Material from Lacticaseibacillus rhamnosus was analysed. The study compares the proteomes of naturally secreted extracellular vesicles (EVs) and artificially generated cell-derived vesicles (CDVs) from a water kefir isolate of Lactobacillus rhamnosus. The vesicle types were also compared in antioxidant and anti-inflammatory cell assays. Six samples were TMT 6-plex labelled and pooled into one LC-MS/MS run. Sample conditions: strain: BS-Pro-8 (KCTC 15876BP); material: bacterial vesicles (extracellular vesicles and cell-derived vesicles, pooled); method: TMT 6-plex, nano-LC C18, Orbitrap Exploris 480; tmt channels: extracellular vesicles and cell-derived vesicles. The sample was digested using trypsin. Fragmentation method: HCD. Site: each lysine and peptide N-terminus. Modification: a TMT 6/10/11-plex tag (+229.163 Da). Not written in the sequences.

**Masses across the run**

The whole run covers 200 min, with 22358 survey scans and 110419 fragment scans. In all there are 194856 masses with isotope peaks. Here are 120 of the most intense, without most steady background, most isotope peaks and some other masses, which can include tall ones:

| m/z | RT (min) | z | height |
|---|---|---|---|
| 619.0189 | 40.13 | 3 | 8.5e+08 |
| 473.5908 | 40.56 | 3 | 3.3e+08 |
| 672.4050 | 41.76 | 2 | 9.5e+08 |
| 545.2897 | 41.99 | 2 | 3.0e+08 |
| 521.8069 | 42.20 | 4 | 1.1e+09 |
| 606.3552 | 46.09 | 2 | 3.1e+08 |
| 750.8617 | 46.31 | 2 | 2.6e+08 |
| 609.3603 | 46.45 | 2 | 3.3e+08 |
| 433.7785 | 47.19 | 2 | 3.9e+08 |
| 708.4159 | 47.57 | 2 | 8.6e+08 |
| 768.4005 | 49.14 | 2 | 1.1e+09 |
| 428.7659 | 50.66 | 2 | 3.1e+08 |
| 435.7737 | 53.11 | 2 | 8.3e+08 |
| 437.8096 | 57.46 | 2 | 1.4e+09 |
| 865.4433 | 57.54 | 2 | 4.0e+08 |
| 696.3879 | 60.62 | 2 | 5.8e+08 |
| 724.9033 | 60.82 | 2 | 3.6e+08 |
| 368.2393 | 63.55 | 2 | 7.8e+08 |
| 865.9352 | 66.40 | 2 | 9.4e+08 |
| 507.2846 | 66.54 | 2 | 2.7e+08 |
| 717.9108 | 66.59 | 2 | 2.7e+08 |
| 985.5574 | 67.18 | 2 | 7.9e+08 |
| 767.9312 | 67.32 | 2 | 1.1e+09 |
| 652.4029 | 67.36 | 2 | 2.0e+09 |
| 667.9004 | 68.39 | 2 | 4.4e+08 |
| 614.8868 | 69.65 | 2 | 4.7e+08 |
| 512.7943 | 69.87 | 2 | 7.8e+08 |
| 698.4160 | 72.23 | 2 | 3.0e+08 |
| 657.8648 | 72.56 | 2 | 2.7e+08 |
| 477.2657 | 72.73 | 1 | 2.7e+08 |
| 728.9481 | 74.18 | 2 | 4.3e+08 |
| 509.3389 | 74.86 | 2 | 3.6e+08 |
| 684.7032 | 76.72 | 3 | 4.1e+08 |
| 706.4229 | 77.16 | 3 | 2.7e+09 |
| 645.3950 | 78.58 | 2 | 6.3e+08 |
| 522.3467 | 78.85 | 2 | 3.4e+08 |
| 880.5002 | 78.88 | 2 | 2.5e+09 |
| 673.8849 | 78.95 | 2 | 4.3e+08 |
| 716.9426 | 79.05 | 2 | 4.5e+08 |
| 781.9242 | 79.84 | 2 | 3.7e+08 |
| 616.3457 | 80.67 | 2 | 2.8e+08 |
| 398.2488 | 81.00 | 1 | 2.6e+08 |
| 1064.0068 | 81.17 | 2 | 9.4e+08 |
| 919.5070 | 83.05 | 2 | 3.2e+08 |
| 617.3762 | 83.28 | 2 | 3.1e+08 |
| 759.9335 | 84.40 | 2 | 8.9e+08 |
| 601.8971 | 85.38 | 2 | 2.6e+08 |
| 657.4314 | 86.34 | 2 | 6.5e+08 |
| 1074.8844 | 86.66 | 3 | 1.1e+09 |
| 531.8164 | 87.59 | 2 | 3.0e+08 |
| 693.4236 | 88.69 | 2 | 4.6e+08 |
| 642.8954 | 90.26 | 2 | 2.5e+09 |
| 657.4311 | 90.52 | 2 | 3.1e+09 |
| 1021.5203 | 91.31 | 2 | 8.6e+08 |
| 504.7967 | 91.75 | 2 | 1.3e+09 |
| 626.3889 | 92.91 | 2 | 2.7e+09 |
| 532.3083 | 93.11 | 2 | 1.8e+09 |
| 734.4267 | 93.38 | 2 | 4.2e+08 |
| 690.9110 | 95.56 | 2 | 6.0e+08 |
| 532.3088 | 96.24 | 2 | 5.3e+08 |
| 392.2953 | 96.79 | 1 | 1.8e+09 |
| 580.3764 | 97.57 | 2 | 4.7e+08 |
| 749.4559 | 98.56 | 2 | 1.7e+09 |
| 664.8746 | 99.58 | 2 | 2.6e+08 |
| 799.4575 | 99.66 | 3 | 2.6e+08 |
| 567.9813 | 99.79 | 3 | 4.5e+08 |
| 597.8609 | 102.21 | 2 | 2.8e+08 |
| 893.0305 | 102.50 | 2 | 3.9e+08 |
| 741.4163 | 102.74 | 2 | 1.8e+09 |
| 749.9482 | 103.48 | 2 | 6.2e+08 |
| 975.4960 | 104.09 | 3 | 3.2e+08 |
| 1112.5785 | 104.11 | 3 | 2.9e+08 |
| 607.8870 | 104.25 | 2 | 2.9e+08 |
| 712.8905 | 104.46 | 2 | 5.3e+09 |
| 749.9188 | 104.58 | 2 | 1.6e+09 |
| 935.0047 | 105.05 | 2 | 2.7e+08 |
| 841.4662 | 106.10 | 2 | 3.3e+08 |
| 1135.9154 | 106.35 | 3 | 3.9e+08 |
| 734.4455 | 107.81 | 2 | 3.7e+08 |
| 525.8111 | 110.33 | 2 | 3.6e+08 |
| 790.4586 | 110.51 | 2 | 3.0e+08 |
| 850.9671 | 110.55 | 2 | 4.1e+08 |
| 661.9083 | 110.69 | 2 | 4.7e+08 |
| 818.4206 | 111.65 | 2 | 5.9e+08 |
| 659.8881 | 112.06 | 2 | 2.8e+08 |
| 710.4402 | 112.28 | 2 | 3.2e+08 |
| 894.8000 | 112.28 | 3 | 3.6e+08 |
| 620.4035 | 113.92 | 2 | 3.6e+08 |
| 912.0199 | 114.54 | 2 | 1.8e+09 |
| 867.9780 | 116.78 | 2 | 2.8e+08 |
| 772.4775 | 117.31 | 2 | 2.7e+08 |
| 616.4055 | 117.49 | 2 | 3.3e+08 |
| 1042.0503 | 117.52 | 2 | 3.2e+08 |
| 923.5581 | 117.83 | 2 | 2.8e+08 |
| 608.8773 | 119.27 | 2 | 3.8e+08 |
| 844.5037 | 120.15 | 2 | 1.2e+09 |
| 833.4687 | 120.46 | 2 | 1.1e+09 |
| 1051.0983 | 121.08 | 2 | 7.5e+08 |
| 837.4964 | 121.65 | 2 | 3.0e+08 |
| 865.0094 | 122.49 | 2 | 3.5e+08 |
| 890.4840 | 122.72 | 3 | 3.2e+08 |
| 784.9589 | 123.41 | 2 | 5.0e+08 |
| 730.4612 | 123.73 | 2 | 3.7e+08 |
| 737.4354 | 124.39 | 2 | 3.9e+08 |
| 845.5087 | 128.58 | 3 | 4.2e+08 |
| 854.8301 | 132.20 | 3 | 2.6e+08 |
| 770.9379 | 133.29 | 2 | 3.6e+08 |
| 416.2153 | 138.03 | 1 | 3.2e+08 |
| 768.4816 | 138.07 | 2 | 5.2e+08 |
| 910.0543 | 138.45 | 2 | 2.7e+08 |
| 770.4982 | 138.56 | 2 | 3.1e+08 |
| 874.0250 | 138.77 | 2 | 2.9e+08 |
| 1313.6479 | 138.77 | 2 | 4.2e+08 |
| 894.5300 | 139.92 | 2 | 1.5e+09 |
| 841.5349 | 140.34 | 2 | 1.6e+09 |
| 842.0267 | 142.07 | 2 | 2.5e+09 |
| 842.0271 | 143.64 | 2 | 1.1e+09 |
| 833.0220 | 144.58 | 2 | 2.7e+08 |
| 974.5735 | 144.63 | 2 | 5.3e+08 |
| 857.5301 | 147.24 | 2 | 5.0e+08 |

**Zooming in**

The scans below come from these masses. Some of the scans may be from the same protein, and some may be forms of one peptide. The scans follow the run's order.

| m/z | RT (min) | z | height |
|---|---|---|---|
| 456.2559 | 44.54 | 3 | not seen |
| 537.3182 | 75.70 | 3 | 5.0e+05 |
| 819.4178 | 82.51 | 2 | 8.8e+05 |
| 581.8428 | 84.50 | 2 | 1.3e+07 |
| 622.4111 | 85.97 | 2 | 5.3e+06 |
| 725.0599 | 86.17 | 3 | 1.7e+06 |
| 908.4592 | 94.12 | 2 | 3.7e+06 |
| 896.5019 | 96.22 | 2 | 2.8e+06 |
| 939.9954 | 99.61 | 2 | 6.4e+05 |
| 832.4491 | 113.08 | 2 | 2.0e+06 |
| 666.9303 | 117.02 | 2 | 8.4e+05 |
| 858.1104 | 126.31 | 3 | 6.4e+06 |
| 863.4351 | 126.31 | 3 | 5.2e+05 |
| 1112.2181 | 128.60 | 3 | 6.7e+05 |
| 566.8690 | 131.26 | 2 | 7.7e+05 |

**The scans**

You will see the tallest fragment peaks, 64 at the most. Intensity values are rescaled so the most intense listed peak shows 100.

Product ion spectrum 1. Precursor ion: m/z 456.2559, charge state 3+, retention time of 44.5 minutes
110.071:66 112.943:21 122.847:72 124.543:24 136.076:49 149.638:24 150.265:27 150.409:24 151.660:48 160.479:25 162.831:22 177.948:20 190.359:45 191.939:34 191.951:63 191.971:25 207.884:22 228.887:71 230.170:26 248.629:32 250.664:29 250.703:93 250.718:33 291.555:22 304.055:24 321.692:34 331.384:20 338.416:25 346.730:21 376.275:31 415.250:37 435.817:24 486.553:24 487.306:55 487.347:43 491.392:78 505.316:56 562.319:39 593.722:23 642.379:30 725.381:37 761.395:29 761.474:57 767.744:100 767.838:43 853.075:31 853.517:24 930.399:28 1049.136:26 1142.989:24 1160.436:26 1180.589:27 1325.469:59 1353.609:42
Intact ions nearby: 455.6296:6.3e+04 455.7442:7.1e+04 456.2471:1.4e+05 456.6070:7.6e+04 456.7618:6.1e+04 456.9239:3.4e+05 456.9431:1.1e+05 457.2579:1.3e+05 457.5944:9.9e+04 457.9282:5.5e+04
First choice: ANFYHEK
Assignment confidence: 75%
Peaks accounted for: 376.275 y1, 505.316 y2, 642.379 y3, 321.692 y3 2+, 415.250 b2, 562.319 b3, 725.381 b4, 487.306 y2-H2O, 110.071 immonium H, 136.076 immonium Y, 230.170 whole tag

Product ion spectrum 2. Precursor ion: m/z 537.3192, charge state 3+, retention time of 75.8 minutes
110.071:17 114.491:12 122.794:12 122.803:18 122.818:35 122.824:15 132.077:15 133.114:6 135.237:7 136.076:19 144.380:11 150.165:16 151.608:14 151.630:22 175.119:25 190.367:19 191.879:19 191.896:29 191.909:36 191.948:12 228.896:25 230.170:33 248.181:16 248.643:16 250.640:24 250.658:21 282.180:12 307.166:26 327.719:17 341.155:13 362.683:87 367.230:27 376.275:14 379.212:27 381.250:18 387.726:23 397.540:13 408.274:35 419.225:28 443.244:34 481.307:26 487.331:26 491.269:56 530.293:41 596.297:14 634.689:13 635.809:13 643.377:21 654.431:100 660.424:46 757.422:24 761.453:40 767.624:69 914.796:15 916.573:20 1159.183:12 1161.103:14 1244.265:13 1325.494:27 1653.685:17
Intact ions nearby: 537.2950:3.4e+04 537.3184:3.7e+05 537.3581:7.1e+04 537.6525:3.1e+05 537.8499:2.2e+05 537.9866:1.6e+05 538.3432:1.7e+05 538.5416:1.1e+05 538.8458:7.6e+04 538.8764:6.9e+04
First choice: HYLNQAPIAVVR
Assignment confidence: 99%
Peaks accounted for: 175.119 y1, 654.431 y6, 327.719 y6 2+, 367.230 b1, 530.293 b2, 643.377 b3, 757.422 b4, 379.212 b4 2+, 443.244 b5 2+, 282.180 internal-API, 381.250 internal-PIAV, 110.071 immonium H, 136.076 immonium Y, 230.170 whole tag

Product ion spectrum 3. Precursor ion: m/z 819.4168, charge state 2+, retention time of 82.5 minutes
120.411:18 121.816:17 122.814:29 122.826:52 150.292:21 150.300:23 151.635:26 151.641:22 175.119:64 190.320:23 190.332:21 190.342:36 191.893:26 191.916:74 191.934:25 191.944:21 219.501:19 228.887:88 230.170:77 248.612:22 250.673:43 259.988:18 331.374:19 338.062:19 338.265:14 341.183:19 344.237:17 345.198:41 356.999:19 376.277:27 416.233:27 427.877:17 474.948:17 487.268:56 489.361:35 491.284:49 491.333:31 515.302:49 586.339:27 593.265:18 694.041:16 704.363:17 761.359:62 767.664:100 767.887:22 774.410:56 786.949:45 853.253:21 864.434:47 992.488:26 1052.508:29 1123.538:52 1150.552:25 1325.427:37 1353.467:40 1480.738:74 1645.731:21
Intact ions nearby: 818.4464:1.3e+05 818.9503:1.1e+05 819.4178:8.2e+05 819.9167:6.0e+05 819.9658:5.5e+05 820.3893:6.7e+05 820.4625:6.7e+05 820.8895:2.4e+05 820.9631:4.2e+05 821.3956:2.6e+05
First choice: DAVAYDQLGSVDR
Assignment confidence: 90%
Peaks accounted for: 175.119 y1, 774.410 y7, 1052.508 y9, 1123.538 y10, 345.198 b1, 416.233 b2, 515.302 b3, 586.339 b4, 864.434 b6, 992.488 b7, 230.170 whole tag

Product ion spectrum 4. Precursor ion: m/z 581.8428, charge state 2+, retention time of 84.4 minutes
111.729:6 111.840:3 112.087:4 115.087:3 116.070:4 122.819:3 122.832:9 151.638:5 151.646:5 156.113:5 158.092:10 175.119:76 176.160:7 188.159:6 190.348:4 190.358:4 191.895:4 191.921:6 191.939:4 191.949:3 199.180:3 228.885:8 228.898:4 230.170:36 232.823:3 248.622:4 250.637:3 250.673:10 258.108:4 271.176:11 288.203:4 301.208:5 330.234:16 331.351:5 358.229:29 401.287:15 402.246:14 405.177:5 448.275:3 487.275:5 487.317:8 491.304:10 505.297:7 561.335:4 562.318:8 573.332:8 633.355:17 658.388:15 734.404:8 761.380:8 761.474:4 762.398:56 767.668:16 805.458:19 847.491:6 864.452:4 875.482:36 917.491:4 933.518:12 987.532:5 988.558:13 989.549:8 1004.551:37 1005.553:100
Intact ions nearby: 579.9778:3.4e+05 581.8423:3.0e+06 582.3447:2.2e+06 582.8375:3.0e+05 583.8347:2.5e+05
First choice: QFGAEIIR
Assignment confidence: 99%
Peaks accounted for: 175.119 y1, 288.203 y2, 401.287 y3, 658.388 y6, 805.458 y7, 358.229 b1, 505.297 b2, 562.318 b3, 633.355 b4, 762.398 b5, 875.482 b6, 988.558 b7, 158.092 y1-NH3, 271.176 y2-NH3, 330.234 a1, 734.404 a5, 847.491 a6, 573.332 precursor-NH3 2+, 258.108 internal-GAE, 405.177 internal-FGAE, 112.087 immonium R-NH3, 230.170 whole tag

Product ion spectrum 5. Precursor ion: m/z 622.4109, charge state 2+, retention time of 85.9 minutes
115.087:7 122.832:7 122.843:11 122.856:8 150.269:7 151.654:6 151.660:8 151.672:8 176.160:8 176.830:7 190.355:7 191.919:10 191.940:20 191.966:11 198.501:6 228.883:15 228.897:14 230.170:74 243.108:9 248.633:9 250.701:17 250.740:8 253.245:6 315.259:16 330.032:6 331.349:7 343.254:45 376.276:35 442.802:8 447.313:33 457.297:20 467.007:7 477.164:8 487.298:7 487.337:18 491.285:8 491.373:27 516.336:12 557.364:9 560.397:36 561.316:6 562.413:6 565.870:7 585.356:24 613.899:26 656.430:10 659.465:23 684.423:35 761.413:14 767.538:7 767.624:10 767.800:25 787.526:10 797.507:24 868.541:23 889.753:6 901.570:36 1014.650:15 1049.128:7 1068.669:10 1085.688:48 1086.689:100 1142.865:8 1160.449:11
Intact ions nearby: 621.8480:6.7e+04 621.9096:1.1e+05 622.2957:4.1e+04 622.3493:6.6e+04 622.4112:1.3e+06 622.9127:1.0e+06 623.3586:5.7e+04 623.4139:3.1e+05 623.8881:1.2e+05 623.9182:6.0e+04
First choice: LNQVIAK
Assignment confidence: 99%
Peaks accounted for: 376.276 y1, 447.313 y2, 560.397 y3, 659.465 y4, 787.526 y5, 901.570 y6, 343.254 b1, 457.297 b2, 585.356 b3, 684.423 b4, 797.507 b5, 868.541 b6, 315.259 a1, 557.364 a3, 656.430 a4, 613.899 precursor-NH3 2+, 230.170 whole tag

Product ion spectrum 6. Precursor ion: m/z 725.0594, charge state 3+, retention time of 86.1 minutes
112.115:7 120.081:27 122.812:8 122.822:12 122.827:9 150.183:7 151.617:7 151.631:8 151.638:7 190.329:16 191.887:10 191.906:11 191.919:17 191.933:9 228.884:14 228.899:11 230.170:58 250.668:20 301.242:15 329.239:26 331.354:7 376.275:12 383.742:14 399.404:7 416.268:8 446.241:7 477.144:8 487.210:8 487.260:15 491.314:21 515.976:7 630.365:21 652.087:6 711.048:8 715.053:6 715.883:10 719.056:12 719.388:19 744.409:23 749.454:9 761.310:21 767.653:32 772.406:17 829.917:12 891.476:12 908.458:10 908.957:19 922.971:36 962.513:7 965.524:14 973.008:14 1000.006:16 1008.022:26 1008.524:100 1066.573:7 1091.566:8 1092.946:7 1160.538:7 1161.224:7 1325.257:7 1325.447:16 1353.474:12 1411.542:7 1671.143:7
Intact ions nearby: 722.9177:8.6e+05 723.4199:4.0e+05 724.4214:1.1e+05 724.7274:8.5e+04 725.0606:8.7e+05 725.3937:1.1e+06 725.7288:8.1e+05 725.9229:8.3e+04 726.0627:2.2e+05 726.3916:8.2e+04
First choice: VSVDNFAQTSEAYRK
Assignment confidence: 99%
Peaks accounted for: 376.275 y1, 383.742 y4 2+, 772.406 y11 2+, 829.917 y12 2+, 922.971 y14 2+, 329.239 b1, 416.268 b2, 630.365 b4, 744.409 b5, 891.476 b6, 962.513 b7, 749.454 y4-NH3, 965.524 y6-NH3, 1066.573 y7-NH3, 301.242 a1, 719.056 precursor-H2O 3+, 719.388 precursor-NH3 3+, 120.081 immonium F, 230.170 whole tag

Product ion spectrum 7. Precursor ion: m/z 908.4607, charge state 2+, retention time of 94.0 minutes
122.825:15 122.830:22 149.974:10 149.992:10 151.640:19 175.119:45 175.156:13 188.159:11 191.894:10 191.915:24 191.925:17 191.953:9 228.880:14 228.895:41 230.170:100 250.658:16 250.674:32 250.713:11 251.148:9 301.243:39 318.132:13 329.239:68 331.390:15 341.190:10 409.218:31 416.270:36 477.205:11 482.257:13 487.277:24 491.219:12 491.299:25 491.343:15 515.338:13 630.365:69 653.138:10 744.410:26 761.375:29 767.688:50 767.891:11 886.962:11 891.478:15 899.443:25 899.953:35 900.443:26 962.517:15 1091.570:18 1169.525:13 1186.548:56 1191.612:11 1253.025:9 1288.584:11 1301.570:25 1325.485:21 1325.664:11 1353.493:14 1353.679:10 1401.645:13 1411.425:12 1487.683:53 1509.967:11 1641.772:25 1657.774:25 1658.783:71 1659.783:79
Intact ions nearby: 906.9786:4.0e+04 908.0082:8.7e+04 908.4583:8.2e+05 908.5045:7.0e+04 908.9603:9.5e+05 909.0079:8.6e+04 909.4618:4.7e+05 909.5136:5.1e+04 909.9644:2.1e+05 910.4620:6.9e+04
Compared with scan 6, the neutral mass is about 357.25 Da lighter. The peaks in common include that scan's b1, b2, b4, b5, b6 and b7.
First choice: VSVDNFAQTSEAYR
Assignment confidence: 99%
Peaks accounted for: 175.119 y1, 409.218 y3, 1186.548 y10, 1301.570 y11, 1487.683 y13, 329.239 b1, 416.270 b2, 515.338 b3, 630.365 b4, 744.410 b5, 891.478 b6, 962.517 b7, 1191.612 b9, 1169.525 y10-NH3, 301.243 a1, 899.443 precursor-H2O 2+, 899.953 precursor-NH3 2+, 230.170 whole tag

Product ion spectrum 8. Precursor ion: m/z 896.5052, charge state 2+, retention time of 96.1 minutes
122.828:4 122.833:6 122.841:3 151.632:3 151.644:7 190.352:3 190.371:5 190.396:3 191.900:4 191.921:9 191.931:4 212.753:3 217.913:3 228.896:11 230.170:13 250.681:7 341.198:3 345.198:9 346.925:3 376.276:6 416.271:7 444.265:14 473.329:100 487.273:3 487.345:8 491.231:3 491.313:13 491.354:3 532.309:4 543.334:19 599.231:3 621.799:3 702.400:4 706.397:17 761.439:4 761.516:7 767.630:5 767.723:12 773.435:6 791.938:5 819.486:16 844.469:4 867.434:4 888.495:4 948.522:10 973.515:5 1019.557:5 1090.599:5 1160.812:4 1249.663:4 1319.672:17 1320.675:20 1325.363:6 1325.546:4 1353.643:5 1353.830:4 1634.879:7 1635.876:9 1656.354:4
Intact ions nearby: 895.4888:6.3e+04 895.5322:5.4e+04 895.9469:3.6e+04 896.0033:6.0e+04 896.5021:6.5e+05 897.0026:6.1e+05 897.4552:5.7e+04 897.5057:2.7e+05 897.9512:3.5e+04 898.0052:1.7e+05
First choice: DVVYIEAANDPK
Assignment confidence: 90%
Peaks accounted for: 376.276 y1, 473.329 y2, 702.400 y4, 773.435 y5, 844.469 y6, 973.515 y7, 1249.663 y9, 345.198 b1, 444.265 b2, 543.334 b3, 706.397 b4, 819.486 b5, 948.522 b6, 1019.557 b7, 1090.599 b8, 1319.672 b10, 416.271 a2, 230.170 whole tag, 1320.675 b10 iso1

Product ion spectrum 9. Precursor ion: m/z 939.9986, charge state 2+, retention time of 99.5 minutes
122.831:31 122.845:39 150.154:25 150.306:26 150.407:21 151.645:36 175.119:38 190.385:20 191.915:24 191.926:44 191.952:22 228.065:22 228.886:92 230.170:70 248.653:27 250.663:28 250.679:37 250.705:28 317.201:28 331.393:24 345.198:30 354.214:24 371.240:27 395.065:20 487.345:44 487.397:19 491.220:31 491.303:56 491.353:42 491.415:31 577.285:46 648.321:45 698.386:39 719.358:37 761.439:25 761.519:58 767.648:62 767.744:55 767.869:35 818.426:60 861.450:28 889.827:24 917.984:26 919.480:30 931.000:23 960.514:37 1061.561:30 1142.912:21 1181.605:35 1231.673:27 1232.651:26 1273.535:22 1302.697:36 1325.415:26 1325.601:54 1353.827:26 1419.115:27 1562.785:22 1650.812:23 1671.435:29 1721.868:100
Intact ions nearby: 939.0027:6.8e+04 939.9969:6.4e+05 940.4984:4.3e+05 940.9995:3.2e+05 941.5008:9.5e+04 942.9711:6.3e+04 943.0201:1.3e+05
First choice: SMEAAVTVYPTEPVR
Assignment confidence: 99%
Peaks accounted for: 175.119 y1, 371.240 y3, 698.386 y6, 861.450 y7, 960.514 y8, 1061.561 y9, 1231.673 y11, 1302.697 y12, 1562.785 y14, 317.201 b1, 577.285 b3, 648.321 b4, 719.358 b5, 818.426 b6, 919.480 b7, 1181.605 b9, 354.214 y3-NH3, 230.170 whole tag

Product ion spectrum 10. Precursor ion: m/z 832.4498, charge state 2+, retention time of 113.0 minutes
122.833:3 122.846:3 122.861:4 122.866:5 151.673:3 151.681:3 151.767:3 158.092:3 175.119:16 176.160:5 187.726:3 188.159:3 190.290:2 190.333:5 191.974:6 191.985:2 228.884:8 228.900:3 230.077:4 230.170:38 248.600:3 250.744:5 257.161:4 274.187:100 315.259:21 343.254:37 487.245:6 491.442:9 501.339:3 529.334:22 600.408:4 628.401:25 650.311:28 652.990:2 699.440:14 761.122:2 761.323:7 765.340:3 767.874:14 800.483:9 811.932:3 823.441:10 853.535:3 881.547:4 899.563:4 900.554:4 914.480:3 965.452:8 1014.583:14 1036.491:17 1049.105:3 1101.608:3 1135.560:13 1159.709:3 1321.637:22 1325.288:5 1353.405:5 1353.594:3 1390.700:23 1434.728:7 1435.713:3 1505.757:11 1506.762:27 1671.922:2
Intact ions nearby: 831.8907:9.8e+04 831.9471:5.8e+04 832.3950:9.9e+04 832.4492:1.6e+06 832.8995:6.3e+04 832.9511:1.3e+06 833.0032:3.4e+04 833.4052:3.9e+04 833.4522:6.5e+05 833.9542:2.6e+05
First choice: LWVATVDSSSDVR
Assignment confidence: 99%
Peaks accounted for: 175.119 y1, 274.187 y2, 650.311 y6, 765.340 y7, 965.452 y9, 1036.491 y10, 1135.560 y11, 1321.637 y12, 343.254 b1, 529.334 b2, 628.401 b3, 699.440 b4, 800.483 b5, 899.563 b6, 1014.583 b7, 1101.608 b8, 1390.700 b11, 158.092 y1-NH3, 257.161 y2-NH3, 881.547 b6-H2O, 315.259 a1, 501.339 a2, 600.408 a3, 823.441 precursor-H2O 2+, 230.170 whole tag

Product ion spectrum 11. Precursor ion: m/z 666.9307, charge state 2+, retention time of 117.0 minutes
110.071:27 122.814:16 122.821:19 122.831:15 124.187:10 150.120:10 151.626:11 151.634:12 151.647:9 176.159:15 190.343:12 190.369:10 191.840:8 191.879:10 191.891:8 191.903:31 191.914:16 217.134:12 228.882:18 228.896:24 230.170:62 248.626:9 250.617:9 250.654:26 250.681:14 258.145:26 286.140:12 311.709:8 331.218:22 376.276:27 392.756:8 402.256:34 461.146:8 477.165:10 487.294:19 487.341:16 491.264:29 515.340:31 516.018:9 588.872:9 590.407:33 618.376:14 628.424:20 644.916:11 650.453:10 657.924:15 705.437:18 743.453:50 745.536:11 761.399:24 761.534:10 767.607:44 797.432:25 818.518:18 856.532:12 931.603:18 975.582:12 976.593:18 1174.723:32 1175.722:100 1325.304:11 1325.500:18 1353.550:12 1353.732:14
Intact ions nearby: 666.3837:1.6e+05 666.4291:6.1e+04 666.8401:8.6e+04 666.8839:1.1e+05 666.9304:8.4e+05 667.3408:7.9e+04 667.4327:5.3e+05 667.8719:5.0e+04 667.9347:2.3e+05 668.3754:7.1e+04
First choice: TALLDLTK
Assignment confidence: 99%
Peaks accounted for: 376.276 y1, 590.407 y3, 705.437 y4, 818.518 y5, 931.603 y6, 331.218 b1, 402.256 b2, 515.340 b3, 628.424 b4, 743.453 b5, 856.532 b6, 487.341 a3, 657.924 precursor-H2O 2+, 230.170 whole tag

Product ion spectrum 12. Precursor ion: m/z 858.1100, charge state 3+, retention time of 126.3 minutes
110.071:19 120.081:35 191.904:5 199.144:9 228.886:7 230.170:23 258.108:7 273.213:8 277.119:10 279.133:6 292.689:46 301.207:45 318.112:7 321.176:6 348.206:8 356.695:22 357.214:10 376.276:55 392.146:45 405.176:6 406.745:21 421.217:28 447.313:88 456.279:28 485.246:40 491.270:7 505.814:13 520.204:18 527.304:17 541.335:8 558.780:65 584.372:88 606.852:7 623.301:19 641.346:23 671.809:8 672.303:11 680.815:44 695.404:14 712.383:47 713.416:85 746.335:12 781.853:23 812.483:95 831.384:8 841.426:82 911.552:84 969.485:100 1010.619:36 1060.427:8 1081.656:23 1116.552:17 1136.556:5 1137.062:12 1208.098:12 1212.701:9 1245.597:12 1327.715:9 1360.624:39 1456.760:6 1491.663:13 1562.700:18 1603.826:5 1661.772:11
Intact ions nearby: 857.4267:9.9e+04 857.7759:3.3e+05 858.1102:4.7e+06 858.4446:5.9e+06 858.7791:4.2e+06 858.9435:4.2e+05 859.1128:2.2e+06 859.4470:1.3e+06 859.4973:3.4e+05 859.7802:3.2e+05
First choice: APENAEQFEDMAVVVEHAK
Assignment confidence: 99%
Peaks accounted for: 376.276 y1, 447.313 y2, 584.372 y3, 292.689 y3 2+, 713.416 y4, 357.214 y4 2+, 812.483 y5, 406.745 y5 2+, 911.552 y6, 456.279 y6 2+, 1010.619 y7, 505.814 y7 2+, 1081.656 y8, 541.335 y8 2+, 1212.701 y9, 606.852 y9 2+, 1327.715 y10, 1456.760 y11, 1603.826 y12, 1136.556 y18 2+, 301.207 b1, 527.304 b3, 641.346 b4, 712.383 b5, 841.426 b6, 969.485 b7, 1116.552 b8, 1245.597 b9, 1360.624 b10, 1491.663 b11, 1562.700 b12, 1661.772 b13, 695.404 y4-H2O, 348.206 y4-H2O 2+, 273.213 a1, 199.144 internal-VV, 258.108 internal-EQ, 277.119 internal-FE, 318.112 internal-DMA, 392.146 internal-FED, 405.176 internal-EQF, 520.204 internal-QFED, 110.071 immonium H, 120.081 immonium F, 230.170 whole tag, 1137.062 y18 2+ iso1

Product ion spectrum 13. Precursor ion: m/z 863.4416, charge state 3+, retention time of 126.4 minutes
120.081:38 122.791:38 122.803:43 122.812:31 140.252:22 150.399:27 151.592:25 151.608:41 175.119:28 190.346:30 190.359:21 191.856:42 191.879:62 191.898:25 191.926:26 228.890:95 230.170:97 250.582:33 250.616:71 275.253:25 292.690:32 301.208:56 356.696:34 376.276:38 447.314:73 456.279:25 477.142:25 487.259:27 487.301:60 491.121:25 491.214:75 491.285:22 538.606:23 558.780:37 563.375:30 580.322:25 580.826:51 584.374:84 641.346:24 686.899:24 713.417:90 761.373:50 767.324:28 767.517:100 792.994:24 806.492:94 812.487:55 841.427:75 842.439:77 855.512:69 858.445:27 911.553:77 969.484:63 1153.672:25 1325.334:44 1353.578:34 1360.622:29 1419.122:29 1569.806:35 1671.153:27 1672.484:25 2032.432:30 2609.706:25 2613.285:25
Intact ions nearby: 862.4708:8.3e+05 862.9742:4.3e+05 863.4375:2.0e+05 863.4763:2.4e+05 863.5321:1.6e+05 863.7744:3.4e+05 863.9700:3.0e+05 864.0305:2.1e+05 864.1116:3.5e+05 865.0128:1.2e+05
Compared with scan 12, this peptide measures about 15.99 Da heavier. Recurring here: scan 12's y1, y2, y3, y3 2+, y4, y5, y6 and y6 2+.
First choice: APENAEQFEDM[Oxidation]AVVVEHAK
Assignment confidence: 99%
Peaks accounted for: 376.276 y1, 447.314 y2, 584.374 y3, 292.690 y3 2+, 713.417 y4, 812.487 y5, 911.553 y6, 456.279 y6 2+, 301.208 b1, 641.346 b4, 841.427 b6, 969.484 b7, 1360.622 b10, 120.081 immonium F, 230.170 whole tag

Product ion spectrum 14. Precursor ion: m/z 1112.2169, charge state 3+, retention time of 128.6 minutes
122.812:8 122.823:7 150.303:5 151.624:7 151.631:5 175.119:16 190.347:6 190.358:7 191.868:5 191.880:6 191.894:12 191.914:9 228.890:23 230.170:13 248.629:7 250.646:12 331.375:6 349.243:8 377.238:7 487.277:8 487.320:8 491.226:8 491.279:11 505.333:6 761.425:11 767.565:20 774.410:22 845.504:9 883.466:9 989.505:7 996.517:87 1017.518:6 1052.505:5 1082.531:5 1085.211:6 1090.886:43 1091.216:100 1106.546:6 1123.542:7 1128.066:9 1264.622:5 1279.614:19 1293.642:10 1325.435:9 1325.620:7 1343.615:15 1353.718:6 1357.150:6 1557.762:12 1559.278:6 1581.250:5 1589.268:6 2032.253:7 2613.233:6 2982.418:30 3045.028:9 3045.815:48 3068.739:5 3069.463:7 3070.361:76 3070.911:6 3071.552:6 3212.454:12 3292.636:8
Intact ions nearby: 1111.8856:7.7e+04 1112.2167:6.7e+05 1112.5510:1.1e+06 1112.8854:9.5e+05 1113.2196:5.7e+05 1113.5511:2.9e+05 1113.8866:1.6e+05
Against scan 3, this peptide measures about 1696.81 Da heavier. Shared peaks include scan 3's y1, y7, y9 and y10.
First choice: FM[Oxidation]VANTGDFDPEKDAVAYDQLGSVDR
Assignment confidence: 90%
Peaks accounted for: 175.119 y1, 774.410 y7, 1052.505 y9, 1123.542 y10, 1293.642 y12, 883.466 y14 2+, 996.517 y16 2+, 377.238 b1, 1343.615 b10, 1106.546 b16 2+, 1017.518 b8-CH4SO, 1279.614 b10-CH4SO, 349.243 a1, 1090.886 precursor-CH4SO 3+, 230.170 whole tag, 1091.216 precursor-CH4SO 3+ iso1

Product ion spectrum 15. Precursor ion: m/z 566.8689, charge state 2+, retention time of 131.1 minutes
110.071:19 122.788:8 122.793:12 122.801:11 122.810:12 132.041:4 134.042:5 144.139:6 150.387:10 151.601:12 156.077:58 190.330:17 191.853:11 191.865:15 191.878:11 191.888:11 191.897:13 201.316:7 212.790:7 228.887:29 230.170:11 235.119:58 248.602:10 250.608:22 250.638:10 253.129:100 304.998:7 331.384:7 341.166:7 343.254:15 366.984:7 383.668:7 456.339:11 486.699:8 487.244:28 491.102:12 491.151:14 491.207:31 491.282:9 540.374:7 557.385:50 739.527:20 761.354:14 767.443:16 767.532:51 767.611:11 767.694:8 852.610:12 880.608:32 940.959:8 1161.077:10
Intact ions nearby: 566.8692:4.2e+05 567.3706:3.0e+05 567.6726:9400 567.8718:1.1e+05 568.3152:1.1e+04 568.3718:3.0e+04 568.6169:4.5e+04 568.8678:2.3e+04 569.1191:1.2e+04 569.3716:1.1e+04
First choice: LLTPILPH
Assignment confidence: 99%
Peaks accounted for: 156.077 y1, 253.129 y2, 343.254 b1, 456.339 b2, 557.385 b3, 880.608 b6, 235.119 y2-H2O, 852.610 a6, 110.071 immonium H, 230.170 whole tag

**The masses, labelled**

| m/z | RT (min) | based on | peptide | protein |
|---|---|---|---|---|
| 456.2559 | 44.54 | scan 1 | ANFYHEK (uncertain) | mprF, if the peptide is right |
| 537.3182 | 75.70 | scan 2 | HYLNQAPIAVVR | mprF |
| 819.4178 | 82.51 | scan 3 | DAVAYDQLGSVDR | ileS |
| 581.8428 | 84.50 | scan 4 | QFGAEIIR | ileS |
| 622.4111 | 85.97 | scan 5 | LNQVIAK | ileS |
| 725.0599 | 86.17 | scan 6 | VSVDNFAQTSEAYRK | ileS |
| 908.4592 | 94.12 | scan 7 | VSVDNFAQTSEAYR | ileS |
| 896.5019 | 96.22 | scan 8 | DVVYIEAANDPK | ileS |
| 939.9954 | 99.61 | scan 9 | SMEAAVTVYPTEPVR | ileS |
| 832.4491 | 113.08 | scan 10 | LWVATVDSSSDVR | ileS |
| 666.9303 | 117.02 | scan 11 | TALLDLTK | ileS |
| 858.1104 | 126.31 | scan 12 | APENAEQFEDMAVVVEHAK | ileS |
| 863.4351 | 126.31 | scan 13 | APENAEQFEDM[Oxidation]AVVVEHAK | ileS |
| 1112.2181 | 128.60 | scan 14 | FM[Oxidation]VANTGDFDPEKDAVAYDQLGSVDR | ileS |
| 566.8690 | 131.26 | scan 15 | LLTPILPH | ileS |

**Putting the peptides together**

- Scans 3, 4, 5, 6, 7, 8, 9, 10, 11, 12, 13, 14 and 15: 12 peptides of Isoleucine--tRNA ligase (ileS, A0AAP8J2S6). These scans cover residues 610-645, 652-677, 683-689, 724-735, 745-760, 823-837 and 865-883 of its 928 residues.